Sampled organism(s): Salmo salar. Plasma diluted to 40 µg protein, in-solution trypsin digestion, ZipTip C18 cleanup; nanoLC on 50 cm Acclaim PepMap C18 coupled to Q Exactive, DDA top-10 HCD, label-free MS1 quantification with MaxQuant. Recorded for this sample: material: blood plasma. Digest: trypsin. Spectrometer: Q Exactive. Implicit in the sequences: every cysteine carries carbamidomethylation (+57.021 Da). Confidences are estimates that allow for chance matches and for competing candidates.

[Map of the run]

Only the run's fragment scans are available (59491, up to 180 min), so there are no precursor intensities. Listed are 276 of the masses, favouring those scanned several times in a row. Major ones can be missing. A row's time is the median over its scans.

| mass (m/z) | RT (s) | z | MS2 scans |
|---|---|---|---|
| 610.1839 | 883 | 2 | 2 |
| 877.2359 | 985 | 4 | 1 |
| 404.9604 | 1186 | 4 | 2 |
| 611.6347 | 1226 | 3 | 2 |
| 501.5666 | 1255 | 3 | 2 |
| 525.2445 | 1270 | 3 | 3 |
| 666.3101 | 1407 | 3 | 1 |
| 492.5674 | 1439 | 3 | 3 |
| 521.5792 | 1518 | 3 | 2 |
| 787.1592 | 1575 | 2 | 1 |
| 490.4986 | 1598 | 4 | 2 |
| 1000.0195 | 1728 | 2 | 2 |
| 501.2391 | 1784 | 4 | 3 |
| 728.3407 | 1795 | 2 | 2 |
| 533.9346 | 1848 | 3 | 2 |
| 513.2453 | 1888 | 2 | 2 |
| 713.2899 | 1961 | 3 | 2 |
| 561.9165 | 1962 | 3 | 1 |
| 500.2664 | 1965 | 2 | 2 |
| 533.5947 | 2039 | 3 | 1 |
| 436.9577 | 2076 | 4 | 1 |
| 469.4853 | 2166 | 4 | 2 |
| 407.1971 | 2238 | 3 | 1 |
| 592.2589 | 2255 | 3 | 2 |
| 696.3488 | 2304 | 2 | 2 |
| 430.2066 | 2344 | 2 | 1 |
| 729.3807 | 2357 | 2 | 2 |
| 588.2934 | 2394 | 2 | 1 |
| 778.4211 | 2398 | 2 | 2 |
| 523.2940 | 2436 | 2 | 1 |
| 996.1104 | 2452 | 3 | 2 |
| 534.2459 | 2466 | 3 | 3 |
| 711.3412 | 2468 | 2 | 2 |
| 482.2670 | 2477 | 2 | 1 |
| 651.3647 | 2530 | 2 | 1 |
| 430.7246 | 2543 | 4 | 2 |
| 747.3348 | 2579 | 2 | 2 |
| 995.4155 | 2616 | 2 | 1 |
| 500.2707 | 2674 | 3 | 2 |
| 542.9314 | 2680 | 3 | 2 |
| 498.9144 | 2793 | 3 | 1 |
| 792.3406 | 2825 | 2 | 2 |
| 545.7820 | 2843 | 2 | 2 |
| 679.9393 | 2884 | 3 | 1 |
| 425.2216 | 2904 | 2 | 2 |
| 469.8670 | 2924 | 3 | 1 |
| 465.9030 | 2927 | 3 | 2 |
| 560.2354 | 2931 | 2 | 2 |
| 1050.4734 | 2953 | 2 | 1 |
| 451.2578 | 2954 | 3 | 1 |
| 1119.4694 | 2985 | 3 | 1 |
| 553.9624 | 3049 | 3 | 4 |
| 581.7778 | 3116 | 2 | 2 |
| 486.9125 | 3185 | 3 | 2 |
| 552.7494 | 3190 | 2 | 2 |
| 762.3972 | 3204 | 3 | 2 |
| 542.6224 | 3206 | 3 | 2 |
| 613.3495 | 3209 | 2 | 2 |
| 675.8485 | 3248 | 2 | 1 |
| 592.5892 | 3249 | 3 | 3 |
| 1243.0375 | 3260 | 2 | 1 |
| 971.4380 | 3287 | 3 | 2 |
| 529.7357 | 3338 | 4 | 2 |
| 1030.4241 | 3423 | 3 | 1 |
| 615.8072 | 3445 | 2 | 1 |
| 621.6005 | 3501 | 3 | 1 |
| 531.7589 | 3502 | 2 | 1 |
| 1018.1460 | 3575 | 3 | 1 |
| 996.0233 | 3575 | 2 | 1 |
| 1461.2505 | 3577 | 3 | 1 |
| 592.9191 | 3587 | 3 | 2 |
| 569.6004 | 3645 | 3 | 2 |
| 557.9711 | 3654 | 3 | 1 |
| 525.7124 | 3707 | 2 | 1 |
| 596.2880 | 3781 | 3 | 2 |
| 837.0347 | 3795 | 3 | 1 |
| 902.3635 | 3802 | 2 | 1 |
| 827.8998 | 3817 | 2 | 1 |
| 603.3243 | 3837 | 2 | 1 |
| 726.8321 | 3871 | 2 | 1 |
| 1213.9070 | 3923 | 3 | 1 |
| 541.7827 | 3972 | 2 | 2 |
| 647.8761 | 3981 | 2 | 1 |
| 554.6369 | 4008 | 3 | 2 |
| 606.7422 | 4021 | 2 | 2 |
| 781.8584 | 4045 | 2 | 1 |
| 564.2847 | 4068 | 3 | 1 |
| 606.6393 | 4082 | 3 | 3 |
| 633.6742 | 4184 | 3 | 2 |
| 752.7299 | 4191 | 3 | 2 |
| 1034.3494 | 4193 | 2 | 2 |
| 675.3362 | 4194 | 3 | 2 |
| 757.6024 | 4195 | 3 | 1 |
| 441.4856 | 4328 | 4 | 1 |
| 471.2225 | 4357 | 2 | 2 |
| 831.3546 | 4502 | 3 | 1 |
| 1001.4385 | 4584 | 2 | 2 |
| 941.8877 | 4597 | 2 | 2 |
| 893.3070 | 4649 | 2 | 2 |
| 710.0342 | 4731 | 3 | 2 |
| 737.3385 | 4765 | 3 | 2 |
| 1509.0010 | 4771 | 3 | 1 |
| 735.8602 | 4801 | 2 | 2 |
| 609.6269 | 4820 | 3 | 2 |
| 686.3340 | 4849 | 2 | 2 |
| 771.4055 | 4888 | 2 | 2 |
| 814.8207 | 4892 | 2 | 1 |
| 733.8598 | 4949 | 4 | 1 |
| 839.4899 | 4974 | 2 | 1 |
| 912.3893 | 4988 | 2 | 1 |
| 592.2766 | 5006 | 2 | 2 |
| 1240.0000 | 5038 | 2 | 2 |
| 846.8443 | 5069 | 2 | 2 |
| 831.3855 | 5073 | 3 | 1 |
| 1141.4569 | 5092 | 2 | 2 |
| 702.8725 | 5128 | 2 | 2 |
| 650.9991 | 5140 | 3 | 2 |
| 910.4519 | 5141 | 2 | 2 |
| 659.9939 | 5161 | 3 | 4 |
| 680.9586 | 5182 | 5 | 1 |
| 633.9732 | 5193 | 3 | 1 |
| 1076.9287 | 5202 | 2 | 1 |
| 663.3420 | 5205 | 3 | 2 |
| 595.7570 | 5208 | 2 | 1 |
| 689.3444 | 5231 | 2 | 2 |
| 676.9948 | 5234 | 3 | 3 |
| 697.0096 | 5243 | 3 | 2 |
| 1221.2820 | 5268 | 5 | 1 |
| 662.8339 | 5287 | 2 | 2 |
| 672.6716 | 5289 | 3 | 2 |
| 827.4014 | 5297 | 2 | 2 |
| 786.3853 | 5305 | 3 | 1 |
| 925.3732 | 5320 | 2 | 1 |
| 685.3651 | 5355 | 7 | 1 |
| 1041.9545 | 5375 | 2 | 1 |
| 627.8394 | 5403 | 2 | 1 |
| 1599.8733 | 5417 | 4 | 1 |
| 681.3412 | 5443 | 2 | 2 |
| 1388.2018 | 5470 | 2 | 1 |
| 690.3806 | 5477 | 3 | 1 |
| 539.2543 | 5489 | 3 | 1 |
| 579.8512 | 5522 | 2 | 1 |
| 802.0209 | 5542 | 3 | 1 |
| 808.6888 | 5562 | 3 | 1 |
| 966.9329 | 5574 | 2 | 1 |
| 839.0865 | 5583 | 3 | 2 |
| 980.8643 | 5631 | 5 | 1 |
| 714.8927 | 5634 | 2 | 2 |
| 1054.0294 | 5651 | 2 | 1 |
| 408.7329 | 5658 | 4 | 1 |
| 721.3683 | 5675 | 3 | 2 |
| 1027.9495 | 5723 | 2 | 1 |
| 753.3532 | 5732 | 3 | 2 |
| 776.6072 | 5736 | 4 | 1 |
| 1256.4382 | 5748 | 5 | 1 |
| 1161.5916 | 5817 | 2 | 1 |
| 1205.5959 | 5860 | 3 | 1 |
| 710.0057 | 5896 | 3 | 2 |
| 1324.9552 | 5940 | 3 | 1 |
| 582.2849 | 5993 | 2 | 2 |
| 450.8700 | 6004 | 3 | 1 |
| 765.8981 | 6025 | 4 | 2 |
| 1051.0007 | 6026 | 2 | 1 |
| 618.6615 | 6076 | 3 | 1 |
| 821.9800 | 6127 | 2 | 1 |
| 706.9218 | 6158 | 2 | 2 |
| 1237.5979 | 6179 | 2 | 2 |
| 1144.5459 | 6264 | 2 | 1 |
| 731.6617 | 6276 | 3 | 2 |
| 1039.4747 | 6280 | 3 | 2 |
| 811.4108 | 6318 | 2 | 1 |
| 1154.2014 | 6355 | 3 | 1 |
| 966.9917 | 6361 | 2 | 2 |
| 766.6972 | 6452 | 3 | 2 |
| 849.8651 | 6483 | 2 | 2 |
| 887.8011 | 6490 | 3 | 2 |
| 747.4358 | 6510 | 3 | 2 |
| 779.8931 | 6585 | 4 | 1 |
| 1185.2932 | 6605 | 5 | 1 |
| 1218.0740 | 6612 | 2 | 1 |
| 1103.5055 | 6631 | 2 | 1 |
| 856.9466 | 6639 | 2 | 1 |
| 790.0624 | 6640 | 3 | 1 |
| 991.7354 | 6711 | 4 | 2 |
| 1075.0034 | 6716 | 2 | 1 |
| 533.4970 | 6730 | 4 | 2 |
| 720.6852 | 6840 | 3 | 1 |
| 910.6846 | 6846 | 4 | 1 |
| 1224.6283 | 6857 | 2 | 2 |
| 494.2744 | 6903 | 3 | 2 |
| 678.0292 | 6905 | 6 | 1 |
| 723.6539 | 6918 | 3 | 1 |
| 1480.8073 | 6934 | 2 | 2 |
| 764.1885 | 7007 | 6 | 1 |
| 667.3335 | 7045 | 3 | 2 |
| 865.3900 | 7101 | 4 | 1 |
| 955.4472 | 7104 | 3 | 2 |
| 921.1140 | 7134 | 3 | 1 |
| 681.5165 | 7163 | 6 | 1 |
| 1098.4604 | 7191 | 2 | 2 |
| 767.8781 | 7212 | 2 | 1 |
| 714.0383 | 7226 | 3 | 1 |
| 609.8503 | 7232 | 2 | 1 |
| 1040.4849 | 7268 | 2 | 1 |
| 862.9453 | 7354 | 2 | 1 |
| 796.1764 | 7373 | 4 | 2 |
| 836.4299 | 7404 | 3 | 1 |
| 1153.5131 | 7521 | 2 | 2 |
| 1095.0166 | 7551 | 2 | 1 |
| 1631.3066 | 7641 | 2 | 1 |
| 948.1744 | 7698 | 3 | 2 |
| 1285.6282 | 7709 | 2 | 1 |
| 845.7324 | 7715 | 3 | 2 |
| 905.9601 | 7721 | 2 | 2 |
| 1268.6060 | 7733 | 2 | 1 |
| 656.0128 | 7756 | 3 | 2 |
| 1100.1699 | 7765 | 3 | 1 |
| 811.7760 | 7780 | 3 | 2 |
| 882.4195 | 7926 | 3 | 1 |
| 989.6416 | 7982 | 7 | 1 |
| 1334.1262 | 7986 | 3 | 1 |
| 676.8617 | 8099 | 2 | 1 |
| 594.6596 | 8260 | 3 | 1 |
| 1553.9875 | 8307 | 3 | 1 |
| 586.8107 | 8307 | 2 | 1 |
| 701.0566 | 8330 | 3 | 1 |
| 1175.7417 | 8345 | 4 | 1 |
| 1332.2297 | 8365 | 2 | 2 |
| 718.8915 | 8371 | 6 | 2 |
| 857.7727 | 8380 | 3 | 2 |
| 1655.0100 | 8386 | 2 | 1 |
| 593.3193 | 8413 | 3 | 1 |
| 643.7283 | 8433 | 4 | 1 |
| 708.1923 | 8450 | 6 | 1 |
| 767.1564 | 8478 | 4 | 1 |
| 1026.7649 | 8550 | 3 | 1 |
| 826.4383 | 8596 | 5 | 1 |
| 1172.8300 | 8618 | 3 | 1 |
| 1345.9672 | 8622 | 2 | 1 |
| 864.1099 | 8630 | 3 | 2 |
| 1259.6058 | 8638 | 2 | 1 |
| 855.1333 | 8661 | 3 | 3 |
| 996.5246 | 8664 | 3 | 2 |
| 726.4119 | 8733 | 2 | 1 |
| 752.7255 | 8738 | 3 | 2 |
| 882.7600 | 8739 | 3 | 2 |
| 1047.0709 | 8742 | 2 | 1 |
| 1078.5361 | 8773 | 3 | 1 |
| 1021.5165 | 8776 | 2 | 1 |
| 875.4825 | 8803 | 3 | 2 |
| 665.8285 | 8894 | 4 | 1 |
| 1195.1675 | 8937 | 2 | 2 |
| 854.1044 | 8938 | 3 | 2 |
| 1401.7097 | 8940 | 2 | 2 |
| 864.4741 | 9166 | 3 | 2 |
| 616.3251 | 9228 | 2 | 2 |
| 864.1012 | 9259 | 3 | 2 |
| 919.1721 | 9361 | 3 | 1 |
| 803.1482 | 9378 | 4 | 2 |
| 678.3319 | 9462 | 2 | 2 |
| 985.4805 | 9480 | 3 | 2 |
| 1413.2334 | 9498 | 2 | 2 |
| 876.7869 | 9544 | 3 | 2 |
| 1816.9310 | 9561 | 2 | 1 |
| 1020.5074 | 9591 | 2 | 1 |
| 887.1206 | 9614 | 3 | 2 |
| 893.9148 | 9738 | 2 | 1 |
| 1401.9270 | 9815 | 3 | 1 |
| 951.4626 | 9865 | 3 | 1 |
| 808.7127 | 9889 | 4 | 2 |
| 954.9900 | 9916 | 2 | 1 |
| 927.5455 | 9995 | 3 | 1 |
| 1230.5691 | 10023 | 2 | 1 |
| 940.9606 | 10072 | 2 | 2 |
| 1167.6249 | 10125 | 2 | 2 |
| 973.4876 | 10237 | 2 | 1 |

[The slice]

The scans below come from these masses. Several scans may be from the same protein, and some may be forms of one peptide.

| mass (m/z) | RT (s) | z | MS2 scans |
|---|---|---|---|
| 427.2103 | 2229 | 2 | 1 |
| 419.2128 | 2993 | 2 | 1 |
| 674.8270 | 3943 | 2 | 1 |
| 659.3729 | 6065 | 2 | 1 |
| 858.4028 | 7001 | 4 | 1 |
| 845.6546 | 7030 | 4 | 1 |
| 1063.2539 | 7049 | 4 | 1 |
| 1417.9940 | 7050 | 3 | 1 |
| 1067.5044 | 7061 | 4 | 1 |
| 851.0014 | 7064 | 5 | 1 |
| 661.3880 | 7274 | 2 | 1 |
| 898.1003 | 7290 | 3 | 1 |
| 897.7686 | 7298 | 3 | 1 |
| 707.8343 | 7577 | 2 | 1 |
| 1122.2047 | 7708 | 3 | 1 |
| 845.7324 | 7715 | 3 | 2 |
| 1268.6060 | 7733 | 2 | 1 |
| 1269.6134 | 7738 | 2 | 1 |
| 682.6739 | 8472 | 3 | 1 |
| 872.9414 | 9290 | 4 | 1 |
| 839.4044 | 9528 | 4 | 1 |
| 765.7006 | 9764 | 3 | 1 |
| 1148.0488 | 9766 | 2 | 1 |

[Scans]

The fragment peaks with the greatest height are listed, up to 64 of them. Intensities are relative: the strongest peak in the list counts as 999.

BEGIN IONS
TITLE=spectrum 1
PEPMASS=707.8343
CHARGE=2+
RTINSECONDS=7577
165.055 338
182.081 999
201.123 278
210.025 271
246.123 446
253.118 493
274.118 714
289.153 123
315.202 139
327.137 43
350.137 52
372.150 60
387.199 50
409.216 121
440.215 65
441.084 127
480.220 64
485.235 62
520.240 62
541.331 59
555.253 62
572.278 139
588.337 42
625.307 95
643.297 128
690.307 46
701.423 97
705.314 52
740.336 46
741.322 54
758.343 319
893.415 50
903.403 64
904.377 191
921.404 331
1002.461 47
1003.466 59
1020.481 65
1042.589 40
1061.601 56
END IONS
Fragment matches:
mz,ion
182.08,y1
274.12,b2
253.12,y2
246.12,a2
921.40,b8
758.34,b7
904.38,b8-17
572.28,b5
625.31,b6-18
1020.48,b9
903.40,b8-18
555.25,b5-17
372.15,internal NAAD
1003.47,b9-18 iso1
741.32,b7-17
387.20,b3
893.42,a8
1002.46,b9-18
740.34,b7-18
Top hit: SWLNAADYVAAAY - 99%

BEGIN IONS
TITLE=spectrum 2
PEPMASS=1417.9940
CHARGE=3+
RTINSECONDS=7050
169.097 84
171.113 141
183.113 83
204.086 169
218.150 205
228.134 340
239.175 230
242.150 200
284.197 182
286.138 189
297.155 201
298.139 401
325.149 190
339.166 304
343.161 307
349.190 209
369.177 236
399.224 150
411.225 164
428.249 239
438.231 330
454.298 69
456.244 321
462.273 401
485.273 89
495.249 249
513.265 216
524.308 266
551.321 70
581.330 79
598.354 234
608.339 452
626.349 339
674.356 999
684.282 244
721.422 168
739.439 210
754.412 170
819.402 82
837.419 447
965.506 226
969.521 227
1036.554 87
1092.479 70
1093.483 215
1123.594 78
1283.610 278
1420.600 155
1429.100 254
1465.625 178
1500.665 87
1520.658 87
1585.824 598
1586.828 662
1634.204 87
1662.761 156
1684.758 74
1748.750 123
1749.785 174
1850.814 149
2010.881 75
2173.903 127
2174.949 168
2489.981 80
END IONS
Fragment matches:
mz,ion
674.36,y6
608.34,b7-18
837.42,y7
462.27,y4
298.14,internal PAE
228.13,internal QV
626.35,b7
438.23,b5-18
456.24,b5
343.16,internal IGDG
1283.61,y11
1429.10,y25^2
495.25,b6-18
428.25,a5
369.18,internal APAE
598.35,a7
965.51,y8
513.27,b6
739.44,b8
349.19,y3
218.15,y2
297.16,internal QAP
242.15,internal IQ
286.14,internal IGD
284.20,b3
1749.79,y15
721.42,b8-18
1662.76,y14
1420.60,y25-17^2
399.22,internal LIGD
1850.81,y16
171.11,b2
2173.90,y18
485.27,a6
1036.55,y9
169.10,internal AP
819.40,y7-18
1123.59,y10
2010.88,y17
Top hit: GLIGDGLIQVQVQAPAEAAEDYCTSYTDCSAKYPDLMAK as its M+3 isotope - 35%; or GLIGDGLIQVQ(deam)VQAPAEAAEDYCTSYTDCSAKYPDLMAK as its M+2 isotope - 25%; or GLIGDGLIQVQVQ(deam)APAEAAEDYCTSYTDCSAKYPDLMAK as its M+2 isotope - 20%; or GLIGDGLIQ(deam)VQVQAPAEAAEDYCTSYTDCSAKYPDLMAK as its M+2 isotope - 20%
The extra dalton could be deamidation or an isotope peak.

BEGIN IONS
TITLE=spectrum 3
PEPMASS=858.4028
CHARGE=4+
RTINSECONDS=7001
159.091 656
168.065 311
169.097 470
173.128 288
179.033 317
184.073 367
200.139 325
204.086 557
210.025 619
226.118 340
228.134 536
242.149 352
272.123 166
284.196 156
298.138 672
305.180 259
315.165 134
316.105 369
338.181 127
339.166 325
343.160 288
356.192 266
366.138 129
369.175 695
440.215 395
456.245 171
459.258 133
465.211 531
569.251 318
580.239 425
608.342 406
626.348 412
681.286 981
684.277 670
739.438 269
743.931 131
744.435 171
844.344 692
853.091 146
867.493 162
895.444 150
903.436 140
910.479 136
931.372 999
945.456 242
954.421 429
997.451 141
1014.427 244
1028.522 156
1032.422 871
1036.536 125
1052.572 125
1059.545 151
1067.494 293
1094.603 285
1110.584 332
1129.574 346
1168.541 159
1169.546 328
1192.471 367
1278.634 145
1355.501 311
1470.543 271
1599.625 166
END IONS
Fragment matches:
mz,ion
931.37,y8
681.29,y6
1032.42,y9
369.18,internal APAE
844.34,y7
298.14,internal PAE
465.21,y4
580.24,y5
626.35,b7
608.34,b7-18
440.22,internal PAEAA
1192.47,y10
200.14,y2-18
569.25,internal PAEAAE
1355.50,y11
343.16,internal IGDG
1094.60,b11
1470.54,y12
739.44,b8
356.19,internal QVQ
305.18,y3
1014.43,y9-18
456.25,b5
272.12,internal AEA
867.49,b9
284.20,b3
Top hit: GLIGDGLIQVQVQAPAEAAEDYCTSYTDCSAK - 99%

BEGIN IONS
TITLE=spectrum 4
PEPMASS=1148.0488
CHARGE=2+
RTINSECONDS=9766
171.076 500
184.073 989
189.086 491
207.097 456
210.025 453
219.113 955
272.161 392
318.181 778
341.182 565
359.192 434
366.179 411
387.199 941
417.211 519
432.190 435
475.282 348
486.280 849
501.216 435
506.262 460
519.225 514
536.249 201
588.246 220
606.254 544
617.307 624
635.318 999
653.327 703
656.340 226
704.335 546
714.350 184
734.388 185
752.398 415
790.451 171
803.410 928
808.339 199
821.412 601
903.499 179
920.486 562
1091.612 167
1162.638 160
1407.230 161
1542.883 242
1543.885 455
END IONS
Fragment matches:
mz,ion
635.32,b6-18
219.11,b2
387.20,b4-18
318.18,b3
653.33,b6
821.41,b8-18
920.49,b9-18
189.09,y2-18
506.26,b5
207.10,y2
432.19,internal CTGL
359.19,y4-18
752.40,b7
272.16,internal TGL
734.39,b7-18
Top hit: FAVSTFVSVLTEMASSCTGLST - 90%

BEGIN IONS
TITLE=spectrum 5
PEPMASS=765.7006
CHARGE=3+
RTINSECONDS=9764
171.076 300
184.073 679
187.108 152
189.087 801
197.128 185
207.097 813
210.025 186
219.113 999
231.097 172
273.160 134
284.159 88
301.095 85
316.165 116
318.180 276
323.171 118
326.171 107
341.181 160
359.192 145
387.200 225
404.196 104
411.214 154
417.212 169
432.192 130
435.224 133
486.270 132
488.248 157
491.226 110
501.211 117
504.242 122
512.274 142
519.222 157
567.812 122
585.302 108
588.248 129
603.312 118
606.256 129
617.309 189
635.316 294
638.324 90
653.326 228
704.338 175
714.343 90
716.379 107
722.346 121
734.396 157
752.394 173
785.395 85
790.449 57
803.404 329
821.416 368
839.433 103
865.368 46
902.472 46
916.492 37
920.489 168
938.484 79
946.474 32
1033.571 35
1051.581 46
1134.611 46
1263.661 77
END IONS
Same neutral mass as scan 4, at another charge and at about the same time. Shared peaks include scan 4's b2, b3, b6, b7 and y2.
Fragment matches:
mz,ion
219.11,b2
207.10,y2
189.09,y2-18
821.42,b8-18
635.32,b6-18
318.18,b3
653.33,b6
387.20,b4-18
752.39,b7
231.10,internal TE
920.49,b9-18
488.25,b5-18
187.11,internal VS
359.19,y4-18
435.22,internal VSTF
432.19,internal CTGL
839.43,b8
1263.66,b12-18
1134.61,b11-18
865.37,y9-18
1051.58,b10
1033.57,b10-18
Top hit: FAVSTFVSVLTEMASSCTGLST - 90%

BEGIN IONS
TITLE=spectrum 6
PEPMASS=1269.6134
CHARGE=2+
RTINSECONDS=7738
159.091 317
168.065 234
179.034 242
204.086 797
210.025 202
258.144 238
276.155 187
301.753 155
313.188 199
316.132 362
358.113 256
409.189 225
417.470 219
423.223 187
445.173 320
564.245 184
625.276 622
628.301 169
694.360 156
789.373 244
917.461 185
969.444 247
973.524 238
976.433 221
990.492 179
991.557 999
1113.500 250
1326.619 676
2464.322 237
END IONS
Fragment matches:
mz,ion
1326.62,y12
625.28,y5
316.13,b2
445.17,b3
159.09,immonium W
258.14,y2-18
276.16,y2
423.22,y3
990.49,b17-18^2
Top hit: WEEFFQTLKDVSASEISDFEK as its M+3 isotope - 90%

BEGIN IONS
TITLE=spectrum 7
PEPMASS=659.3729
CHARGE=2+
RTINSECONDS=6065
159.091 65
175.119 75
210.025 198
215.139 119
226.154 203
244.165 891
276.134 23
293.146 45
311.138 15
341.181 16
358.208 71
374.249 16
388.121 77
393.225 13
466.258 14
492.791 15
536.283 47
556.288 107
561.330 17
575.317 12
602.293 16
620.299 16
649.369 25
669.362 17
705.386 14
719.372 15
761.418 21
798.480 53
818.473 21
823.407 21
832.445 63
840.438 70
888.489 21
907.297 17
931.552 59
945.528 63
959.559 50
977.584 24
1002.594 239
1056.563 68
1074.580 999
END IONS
Fragment matches: none made
Top hit: not identified

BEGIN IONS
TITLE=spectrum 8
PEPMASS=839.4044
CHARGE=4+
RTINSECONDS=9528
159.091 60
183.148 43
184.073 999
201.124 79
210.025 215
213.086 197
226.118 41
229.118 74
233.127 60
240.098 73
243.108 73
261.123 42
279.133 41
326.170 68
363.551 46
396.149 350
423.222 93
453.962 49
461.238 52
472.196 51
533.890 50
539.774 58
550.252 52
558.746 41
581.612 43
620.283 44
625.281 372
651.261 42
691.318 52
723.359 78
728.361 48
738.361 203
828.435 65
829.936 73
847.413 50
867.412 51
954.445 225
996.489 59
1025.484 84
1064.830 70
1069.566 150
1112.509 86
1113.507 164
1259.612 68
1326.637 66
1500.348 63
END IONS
Fragment matches:
mz,ion
625.28,y5
954.45,y8
738.36,y6
1113.51,y10 iso1
423.22,y3
1112.51,y10
1025.48,y9
243.11,b2-18
326.17,internal PDL
1259.61,y21-17^2
159.09,immonium W
233.13,a2
691.32,b6
867.41,y7
620.28,b5
261.12,b2
Top hit: YPDLMAKWEEFFQTLKDVSASEISDFEK as its M+1 isotope - 90%

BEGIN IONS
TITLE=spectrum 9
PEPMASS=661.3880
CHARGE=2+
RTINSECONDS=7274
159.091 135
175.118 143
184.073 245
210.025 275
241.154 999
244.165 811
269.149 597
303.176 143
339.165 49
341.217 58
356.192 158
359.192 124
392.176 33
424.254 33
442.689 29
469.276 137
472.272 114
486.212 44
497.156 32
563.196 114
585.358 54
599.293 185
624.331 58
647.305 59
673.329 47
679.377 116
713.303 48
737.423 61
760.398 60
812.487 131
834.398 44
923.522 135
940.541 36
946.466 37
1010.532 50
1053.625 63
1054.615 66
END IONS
Fragment matches:
mz,ion
241.15,a2
244.17,y2
269.15,b2
356.19,internal LQN
469.28,internal LLQN
923.52,y8-17
812.49,y7
359.19,y3
472.27,y4
1053.63,y9
737.42,b6
624.33,b5
341.22,internal NLI
585.36,y5
940.54,y8
Top hit: (+26)-ELLQNLILDPK - 90%

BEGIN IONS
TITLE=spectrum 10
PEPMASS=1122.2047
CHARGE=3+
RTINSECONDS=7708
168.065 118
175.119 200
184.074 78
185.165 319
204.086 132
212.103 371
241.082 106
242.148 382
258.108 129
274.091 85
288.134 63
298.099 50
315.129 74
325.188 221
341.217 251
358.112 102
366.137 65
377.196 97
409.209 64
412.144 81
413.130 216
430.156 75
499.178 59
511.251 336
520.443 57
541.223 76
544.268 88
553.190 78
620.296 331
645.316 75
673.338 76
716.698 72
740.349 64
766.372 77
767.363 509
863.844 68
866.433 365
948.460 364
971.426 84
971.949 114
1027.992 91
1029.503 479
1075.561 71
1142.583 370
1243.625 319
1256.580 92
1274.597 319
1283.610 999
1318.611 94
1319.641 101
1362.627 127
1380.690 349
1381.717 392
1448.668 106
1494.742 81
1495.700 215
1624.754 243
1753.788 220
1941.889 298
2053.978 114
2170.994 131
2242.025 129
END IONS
Fragment matches:
mz,ion
767.36,y6
1029.50,y8
242.15,internal LQ
212.10,internal PN
1142.58,y9
866.43,y7
1380.69,y11
511.25,internal PNIAD
620.30,y5
185.17,a2
1274.60,y22-17^2
1243.63,y10
1941.89,y16
341.22,b3
1624.75,y13
325.19,internal PNI
1753.79,y14
1495.70,y12
175.12,y1
258.11,internal QE
377.20,y3
1318.61,y23^2
1027.99,y17^2
971.43,y16^2
430.16,internal QEGD
315.13,internal QEG
Top hit: VLQEGDSAPNIADLSTEEN(deam)HTLYVFGWMAR - 98%

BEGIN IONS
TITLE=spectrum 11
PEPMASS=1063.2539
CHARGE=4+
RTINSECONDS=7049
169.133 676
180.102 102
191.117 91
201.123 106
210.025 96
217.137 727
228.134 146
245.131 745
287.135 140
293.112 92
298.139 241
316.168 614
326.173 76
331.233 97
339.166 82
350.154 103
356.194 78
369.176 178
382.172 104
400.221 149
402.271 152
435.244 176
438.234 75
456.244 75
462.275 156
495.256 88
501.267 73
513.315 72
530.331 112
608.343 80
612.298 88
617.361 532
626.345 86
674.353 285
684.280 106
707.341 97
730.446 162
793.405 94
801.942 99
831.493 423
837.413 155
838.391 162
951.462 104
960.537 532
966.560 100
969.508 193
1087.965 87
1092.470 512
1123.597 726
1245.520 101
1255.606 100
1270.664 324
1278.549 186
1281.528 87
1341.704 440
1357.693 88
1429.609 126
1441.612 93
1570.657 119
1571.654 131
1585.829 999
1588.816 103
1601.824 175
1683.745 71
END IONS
Fragment matches:
mz,ion
1123.60,y10
674.35,y6
462.28,y4
837.41,y7
201.12,y2-17
966.56,b10
495.26,b6-18
626.35,b7
608.34,b7-18
456.24,b5
438.23,b5-18
Top hit: GLIGDGLIQVQVQAPAEAAEDYCTSYTDCSAKYPDLMAK as its M+1 isotope - 55%

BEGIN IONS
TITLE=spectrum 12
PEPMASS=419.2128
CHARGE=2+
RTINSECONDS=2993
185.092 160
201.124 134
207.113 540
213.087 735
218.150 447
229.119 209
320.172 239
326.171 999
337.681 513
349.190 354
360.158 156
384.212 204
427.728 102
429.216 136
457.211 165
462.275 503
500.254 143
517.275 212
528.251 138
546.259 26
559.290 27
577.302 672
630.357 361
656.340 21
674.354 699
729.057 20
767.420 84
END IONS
Fragment matches:
mz,ion
326.17,internal PDL
213.09,internal PD
674.35,y6
577.30,y5
337.68,y6^2
462.28,y4
218.15,y2
349.19,y3
229.12,internal DL
457.21,internal PDLM
185.09,internal PD-28
360.16,internal DLM
528.25,internal PDLMA
201.12,y2-17
559.29,y5-18
656.34,y6-18
Top hit: YPDLMAK - 99%

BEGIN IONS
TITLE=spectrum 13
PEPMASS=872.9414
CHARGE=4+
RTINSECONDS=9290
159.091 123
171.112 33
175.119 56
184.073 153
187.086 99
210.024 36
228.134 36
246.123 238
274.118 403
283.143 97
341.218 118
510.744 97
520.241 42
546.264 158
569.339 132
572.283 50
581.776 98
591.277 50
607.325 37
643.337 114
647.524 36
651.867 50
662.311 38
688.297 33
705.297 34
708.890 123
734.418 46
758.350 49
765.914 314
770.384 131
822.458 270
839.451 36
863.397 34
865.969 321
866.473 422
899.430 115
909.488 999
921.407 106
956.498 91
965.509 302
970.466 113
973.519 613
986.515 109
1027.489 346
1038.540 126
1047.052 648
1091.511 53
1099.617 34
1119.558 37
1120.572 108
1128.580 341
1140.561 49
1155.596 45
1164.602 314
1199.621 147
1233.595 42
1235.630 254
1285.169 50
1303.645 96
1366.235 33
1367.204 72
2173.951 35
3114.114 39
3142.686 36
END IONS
Compared with scan 1, this peptide measures about 2074.08 Da heavier. The peaks in common include that scan's b2, b5, b7 and b8.
Fragment matches:
mz,ion
909.49,y16^2
1047.05,y18^2
973.52,y17^2
866.47,y15^2 iso1
274.12,b2
1128.58,y19^2
865.97,y15^2
765.91,y13^2
822.46,y14^2
246.12,a2
1199.62,y21^2
569.34,y5
1038.54,y18-17^2
159.09,immonium W
708.89,y12^2
986.52,y8-17
921.41,b8
175.12,y1
1091.51,b10
651.87,y11^2
572.28,b5
758.35,b7
1155.60,y20-17^2
1233.60,b12
228.13,y4-17^2
839.45,y7-17
1099.62,y9-17
171.11,internal VA
Top hit: SWLNAADYVAAAYFQSSLNNSVLFMRPLPSR - 99%
Probably mixed in: LVQLPTTTDSFLYLGAEYMSTIR, charge 3, m/z 873.79; its peaks: b3 341.22, y5 607.33, y6 770.38, y7 899.43, y8 970.47, y9 1027.49

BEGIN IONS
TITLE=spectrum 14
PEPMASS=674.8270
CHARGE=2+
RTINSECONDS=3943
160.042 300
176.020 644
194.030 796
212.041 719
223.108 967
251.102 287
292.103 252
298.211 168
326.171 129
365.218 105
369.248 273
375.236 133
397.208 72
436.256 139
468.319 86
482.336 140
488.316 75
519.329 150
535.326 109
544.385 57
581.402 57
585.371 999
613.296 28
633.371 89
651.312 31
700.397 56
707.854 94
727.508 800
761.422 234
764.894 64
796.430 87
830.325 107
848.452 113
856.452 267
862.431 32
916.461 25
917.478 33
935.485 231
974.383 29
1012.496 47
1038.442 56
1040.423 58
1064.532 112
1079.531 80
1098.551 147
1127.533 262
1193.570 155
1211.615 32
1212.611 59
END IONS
Fragment matches:
mz,ion
223.11,a2
251.10,b2
761.42,y7
935.49,y9
1098.55,y10
436.26,y4
326.17,internal PEV
848.45,y8
535.33,y5
365.22,y3
397.21,internal PEVA
917.48,y9-18
Top hit: SYYSSPEVAFAK - 99%

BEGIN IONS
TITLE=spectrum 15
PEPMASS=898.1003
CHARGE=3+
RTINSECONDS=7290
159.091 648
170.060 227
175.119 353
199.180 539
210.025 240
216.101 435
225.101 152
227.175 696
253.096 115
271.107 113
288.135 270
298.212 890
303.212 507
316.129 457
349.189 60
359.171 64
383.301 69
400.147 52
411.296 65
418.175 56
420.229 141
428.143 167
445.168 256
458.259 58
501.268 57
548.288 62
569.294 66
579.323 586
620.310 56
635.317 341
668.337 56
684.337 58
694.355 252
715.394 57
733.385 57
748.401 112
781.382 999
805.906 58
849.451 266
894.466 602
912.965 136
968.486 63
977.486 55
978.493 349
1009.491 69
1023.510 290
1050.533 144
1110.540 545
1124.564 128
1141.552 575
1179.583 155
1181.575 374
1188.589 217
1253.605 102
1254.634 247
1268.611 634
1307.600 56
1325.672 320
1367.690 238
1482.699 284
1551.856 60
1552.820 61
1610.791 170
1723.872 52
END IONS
Fragment matches:
mz,ion
781.38,y6
159.09,immonium W
1268.61,y11
894.47,y7
579.32,y4
1110.54,y9
303.21,y2
316.13,b2
1181.58,y10
175.12,y1
1023.51,y8
1482.70,y13
288.14,a2
445.17,b3
694.36,y5
1367.69,y12
1188.59,y20^2
1610.79,y14
1179.58,y20-18^2
1050.53,y18^2
912.97,y16^2
968.49,y17-17^2
458.26,internal TLKD
805.91,y14^2
684.34,y12^2
1307.60,b10-17
1723.87,y15
Top hit: WEEFFQTLKDVSASEISDFEKR as its M+1 isotope - 85%

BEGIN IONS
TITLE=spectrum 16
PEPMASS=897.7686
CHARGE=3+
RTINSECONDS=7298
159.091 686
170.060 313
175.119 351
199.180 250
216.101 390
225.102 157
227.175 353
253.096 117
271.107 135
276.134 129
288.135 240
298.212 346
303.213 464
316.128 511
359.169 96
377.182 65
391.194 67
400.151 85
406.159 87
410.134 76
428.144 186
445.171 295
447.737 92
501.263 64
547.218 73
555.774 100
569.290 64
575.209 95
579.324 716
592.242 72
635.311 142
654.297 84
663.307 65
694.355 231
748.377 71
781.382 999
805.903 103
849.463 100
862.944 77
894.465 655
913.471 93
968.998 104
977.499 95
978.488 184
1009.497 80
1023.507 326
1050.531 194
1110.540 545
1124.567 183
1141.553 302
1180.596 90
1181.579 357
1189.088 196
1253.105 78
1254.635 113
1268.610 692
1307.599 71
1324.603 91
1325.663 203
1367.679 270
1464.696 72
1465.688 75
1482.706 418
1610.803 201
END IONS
Fragment matches:
mz,ion
781.38,y6
579.32,y4
1268.61,y11
159.09,immonium W
894.47,y7
1110.54,y9
316.13,b2
303.21,y2
1482.71,y13
1181.58,y10
175.12,y1
1023.51,y8
445.17,b3
1367.68,y12
288.14,a2
694.36,y5
1610.80,y14
1050.53,y18^2
276.13,internal FQ
805.90,y14^2
555.77,y9^2
359.17,internal FQT-18
447.74,y7^2
406.16,internal EEF
654.30,b10-17^2
1253.11,y21^2
1465.69,y13-17
1464.70,y13-18
592.24,b4
1307.60,b10-17
391.19,y6^2
377.18,internal FQT
Top hit: WEEFFQTLKDVSASEISDFEKR - 99%

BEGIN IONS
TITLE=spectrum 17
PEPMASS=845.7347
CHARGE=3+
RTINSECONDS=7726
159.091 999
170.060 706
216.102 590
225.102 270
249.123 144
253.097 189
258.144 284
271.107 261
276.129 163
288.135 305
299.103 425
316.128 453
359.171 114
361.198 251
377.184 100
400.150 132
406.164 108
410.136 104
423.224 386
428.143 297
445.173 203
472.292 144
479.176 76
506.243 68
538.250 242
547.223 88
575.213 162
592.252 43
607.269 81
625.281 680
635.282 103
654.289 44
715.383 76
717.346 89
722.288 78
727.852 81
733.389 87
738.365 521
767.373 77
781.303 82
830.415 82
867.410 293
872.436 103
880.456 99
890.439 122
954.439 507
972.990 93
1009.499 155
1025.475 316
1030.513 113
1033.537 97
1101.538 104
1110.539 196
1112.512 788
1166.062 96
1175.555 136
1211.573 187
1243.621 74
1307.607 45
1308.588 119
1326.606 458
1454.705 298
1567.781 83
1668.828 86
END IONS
Relative to scan 16, this peptide measures about 156.10 Da lighter. Shared peaks include scan 16's b2 and b3. Shifted by that mass: that scan's y4 to 423.22 (y3 here), y5 to 538.25 (y4 here), y6 to 625.28 (y5 here), y7 to 738.37 (y6 here), y8 to 867.41 (y7 here).
Fragment matches:
mz,ion
159.09,immonium W
1112.51,y10
625.28,y5
738.37,y6
954.44,y8
1326.61,y12
316.13,b2
423.22,y3
1025.48,y9
288.14,a2
1454.71,y13
867.41,y7
258.14,y2-18
538.25,y4
445.17,b3
1110.54,y19^2
1211.57,y11
890.44,y16-17^2
1308.59,y12-18
359.17,internal FQT-18
1101.54,y19-18^2
377.18,internal FQT
1166.06,y20-18^2
1668.83,y15
1567.78,y14
607.27,y5-18
727.85,y13^2
479.18,internal SDFE
1307.61,b10-17
Top hit: WEEFFQTLKDVSASEISDFEK - 99%

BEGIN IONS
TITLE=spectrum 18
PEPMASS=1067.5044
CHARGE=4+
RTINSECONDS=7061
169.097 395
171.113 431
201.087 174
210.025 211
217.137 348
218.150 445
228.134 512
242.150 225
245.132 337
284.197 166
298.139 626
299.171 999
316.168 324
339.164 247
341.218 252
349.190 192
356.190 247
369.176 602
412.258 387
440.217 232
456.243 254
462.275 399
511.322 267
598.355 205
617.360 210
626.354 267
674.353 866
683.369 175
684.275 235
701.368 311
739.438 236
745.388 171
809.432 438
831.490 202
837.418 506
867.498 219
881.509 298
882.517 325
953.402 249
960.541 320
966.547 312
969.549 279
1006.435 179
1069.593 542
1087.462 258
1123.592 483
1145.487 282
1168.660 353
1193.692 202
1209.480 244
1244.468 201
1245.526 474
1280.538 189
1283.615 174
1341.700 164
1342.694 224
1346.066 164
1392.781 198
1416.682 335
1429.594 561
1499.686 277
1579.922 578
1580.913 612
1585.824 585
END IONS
Fragment matches:
mz,ion
299.17,internal VQA
674.35,y6
837.42,y7
1123.59,y10
218.15,y2
171.11,b2
462.28,y4
412.26,internal GLIQ
316.17,internal LMA
1499.69,y13
626.35,b7
1087.46,y18^2
456.24,b5
341.22,b4
356.19,internal QVQ
739.44,b8
867.50,b9
598.36,a7
1193.69,b12
1392.78,b14
349.19,y3
1280.54,y22^2
1283.62,y11
284.20,b3
Top hit: GLIGDGLIQVQVQAP(ox)AEAAEDYCTSYTDCSAKYPDLMAK as its M+2 isotope - 98%

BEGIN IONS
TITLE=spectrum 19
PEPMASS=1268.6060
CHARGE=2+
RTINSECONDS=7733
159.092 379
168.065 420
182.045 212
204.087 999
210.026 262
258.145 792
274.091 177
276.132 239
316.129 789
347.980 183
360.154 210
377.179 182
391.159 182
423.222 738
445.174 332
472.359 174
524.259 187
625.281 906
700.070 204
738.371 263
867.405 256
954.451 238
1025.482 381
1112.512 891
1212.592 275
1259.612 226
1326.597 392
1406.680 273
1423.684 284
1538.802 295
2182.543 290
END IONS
Fragment matches:
mz,ion
625.28,y5
1112.51,y10
258.15,y2-18
316.13,b2
423.22,y3
1326.60,y12
1025.48,y9
159.09,immonium W
445.17,b3
1423.68,b11
1406.68,b11-17
738.37,y6
867.41,y7
276.13,internal FQ
954.45,y8
1259.61,p-17^2
377.18,internal FQT
Top hit: WEEFFQTLKDVSASEISDFEK as its M+1 isotope - 99%

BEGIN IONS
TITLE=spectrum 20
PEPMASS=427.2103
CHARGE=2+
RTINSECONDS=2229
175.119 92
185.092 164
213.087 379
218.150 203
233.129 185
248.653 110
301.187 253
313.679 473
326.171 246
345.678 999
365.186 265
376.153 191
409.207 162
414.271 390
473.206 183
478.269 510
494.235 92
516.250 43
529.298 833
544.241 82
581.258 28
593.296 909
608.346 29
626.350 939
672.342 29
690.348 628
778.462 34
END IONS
Against scan 12, the neutral mass is about 16.00 Da heavier. The peaks in common include scan 12's y2. Moved by the same mass, divided by the ion's charge: that scan's y3 to 365.19, y4 to 478.27, y5 to 593.30, y6 to 690.35, y6^2 to 345.68.
Fragment matches:
mz,ion
345.68,y6^2
626.35,y6-64
593.30,y5
529.30,y5-64
690.35,y6
478.27,y4
313.68,y6-64^2
414.27,y4-64
213.09,internal PD
365.19,y3
301.19,y3-64
326.17,internal PDL
218.15,y2
376.15,b3
233.13,a2
473.21,internal PDLM(ox)
185.09,internal PD-28
544.24,internal PDLM(ox)A
672.34,y6-18
Top hit: YPDLM(ox)AK - 99%

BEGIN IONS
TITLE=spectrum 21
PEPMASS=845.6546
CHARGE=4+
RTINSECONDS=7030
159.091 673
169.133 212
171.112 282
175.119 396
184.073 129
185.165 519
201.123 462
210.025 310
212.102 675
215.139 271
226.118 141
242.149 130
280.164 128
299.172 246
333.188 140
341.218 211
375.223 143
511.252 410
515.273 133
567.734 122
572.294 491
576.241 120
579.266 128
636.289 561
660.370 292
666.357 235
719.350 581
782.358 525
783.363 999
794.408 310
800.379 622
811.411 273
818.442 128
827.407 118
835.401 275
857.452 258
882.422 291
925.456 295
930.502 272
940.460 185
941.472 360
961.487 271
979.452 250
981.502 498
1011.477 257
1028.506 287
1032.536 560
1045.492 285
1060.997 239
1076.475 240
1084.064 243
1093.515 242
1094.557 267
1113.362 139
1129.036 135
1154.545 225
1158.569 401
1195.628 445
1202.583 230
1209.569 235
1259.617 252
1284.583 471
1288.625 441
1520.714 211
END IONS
Fragment matches:
mz,ion
783.36,y6
159.09,immonium W
800.38,b8
636.29,y5
782.36,b8-18
185.17,a2
572.29,y5-64
1195.63,y10-64
511.25,internal PNIAD
1158.57,y9
175.12,y1
882.42,y7
1045.49,y8
1011.48,b10
1259.62,y10
299.17,internal NIA
1061.00,b20^2
341.22,b3
515.27,y4-64
579.27,y4
Top hit: VLQEGDSAPNIADLSTEENHTLYVFGWM(ox)AR - 90%

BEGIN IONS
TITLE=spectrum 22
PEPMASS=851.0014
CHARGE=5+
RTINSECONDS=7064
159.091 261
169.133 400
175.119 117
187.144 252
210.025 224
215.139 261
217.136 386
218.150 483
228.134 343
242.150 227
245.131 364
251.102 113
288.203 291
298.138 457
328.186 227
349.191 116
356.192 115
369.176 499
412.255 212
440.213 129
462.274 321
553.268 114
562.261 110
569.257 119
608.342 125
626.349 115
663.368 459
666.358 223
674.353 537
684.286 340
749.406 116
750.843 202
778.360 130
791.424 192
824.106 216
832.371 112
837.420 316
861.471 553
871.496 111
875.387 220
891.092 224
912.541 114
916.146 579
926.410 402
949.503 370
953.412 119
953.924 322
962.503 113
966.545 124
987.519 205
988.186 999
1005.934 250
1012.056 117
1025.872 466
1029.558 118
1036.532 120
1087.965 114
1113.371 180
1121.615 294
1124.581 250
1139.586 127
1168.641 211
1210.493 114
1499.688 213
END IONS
Fragment matches:
mz,ion
674.35,y6
218.15,y2
462.27,y4
837.42,y7
1005.93,y17^2
875.39,y15^2
1499.69,y13
608.34,b7-18
1036.53,y9
349.19,y3
626.35,b7
Top hit: GLIGDGLIQVQVQAPAEAAEDYCTSYTDCSAKYPDLMAK as its M+2 isotope - 80%

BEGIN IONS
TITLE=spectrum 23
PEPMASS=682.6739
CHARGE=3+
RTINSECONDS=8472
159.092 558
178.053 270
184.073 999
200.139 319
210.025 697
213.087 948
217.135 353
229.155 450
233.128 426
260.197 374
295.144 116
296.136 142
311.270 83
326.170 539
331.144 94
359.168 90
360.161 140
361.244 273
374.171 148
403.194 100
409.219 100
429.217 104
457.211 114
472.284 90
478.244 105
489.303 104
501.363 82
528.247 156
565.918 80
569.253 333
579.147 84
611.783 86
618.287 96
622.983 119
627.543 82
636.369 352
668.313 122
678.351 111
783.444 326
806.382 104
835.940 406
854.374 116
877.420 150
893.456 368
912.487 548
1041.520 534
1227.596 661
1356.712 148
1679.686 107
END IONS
Fragment matches:
mz,ion
1227.60,y9
159.09,immonium W
912.49,y7
326.17,internal PDL
1041.52,y8
233.13,a2
835.94,y13^2
260.20,y2
893.46,y14^2
636.37,y5
783.44,y6
361.24,y3
528.25,internal PDLMA
360.16,internal DLM
457.21,internal PDLM
678.35,y10^2
489.30,y4
472.28,y4-17
Top hit: YPDLMAKWEEFFQTLK - 99%

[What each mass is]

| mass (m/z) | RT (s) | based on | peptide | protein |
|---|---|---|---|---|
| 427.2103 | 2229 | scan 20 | YPDLM(ox)AK | Protein LEG1 homolog (A0A1S3S853) |
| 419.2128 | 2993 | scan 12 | YPDLMAK | Protein LEG1 homolog (A0A1S3S853) |
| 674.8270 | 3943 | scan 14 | SYYSSPEVAFAK | Protein LEG1 homolog (A0A1S3S853) |
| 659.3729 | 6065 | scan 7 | unassigned | - |
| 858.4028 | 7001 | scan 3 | GLIGDGLIQVQVQAPAEAAEDYCTSYTDCSAK | Protein LEG1 homolog (A0A1S3S853) |
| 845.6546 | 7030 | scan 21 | VLQEGDSAPNIADLSTEENHTLYVFGWM(ox)AR | Protein LEG1 homolog (A0A1S3S853) |
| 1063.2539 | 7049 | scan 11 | GLIGDGLIQVQVQAPAEAAEDYCTSYTDCSAKYPDLMAK as its M+1 isotope (uncertain) | Protein LEG1 homolog (A0A1S3S853), if the peptide is right |
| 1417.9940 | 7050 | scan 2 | GLIGDGLIQVQVQAPAEAAEDYCTSYTDCSAKYPDLMAK as its M+3 isotope (uncertain) | Protein LEG1 homolog (A0A1S3S853) |
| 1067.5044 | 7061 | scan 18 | GLIGDGLIQVQVQAP(ox)AEAAEDYCTSYTDCSAKYPDLMAK as its M+2 isotope | Protein LEG1 homolog (A0A1S3S853) |
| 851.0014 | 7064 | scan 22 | GLIGDGLIQVQVQAPAEAAEDYCTSYTDCSAKYPDLMAK as its M+2 isotope (uncertain) | Protein LEG1 homolog (A0A1S3S853), if the peptide is right |
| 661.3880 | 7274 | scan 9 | (+26)-ELLQNLILDPK | Protein LEG1 homolog (A0A1S3S853) |
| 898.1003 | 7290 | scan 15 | WEEFFQTLKDVSASEISDFEKR as its M+1 isotope | Protein LEG1 homolog (A0A1S3S853) |
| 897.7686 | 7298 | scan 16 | WEEFFQTLKDVSASEISDFEKR | Protein LEG1 homolog (A0A1S3S853) |
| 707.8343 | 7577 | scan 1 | SWLNAADYVAAAY | Protein LEG1 homolog (A0A1S3S853) |
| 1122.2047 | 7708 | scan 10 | VLQEGDSAPNIADLSTEEN(deam)HTLYVFGWMAR | Protein LEG1 homolog (A0A1S3S853) |
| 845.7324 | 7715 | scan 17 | WEEFFQTLKDVSASEISDFEK | Protein LEG1 homolog (A0A1S3S853) |
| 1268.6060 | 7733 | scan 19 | WEEFFQTLKDVSASEISDFEK as its M+1 isotope | Protein LEG1 homolog (A0A1S3S853) |
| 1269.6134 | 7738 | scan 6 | WEEFFQTLKDVSASEISDFEK as its M+3 isotope | Protein LEG1 homolog (A0A1S3S853) |
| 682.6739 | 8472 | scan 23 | YPDLMAKWEEFFQTLK | Protein LEG1 homolog (A0A1S3S853) |
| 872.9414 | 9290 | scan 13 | SWLNAADYVAAAYFQSSLNNSVLFMRPLPSR | Protein LEG1 homolog (A0A1S3S853) |
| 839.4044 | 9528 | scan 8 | YPDLMAKWEEFFQTLKDVSASEISDFEK as its M+1 isotope | Protein LEG1 homolog (A0A1S3S853) |
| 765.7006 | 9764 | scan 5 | FAVSTFVSVLTEMASSCTGLST | Protein LEG1 homolog (A0A1S3S853) |
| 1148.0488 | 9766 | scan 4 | FAVSTFVSVLTEMASSCTGLST | Protein LEG1 homolog (A0A1S3S853) |

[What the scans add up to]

- Scans 1, 2, 3, 4, 5, 6, 8, 9, 10, 12, 13, 14, 15, 16, 17, 18, 19, 20, 21 and 23: 13 peptides of Protein LEG1 homolog (LOC106607754, A0A1S3S853). These scans cover residues 144-204, 231-303 and 331-363 of its 363 residues. Scans 11 and 22 may belong here too.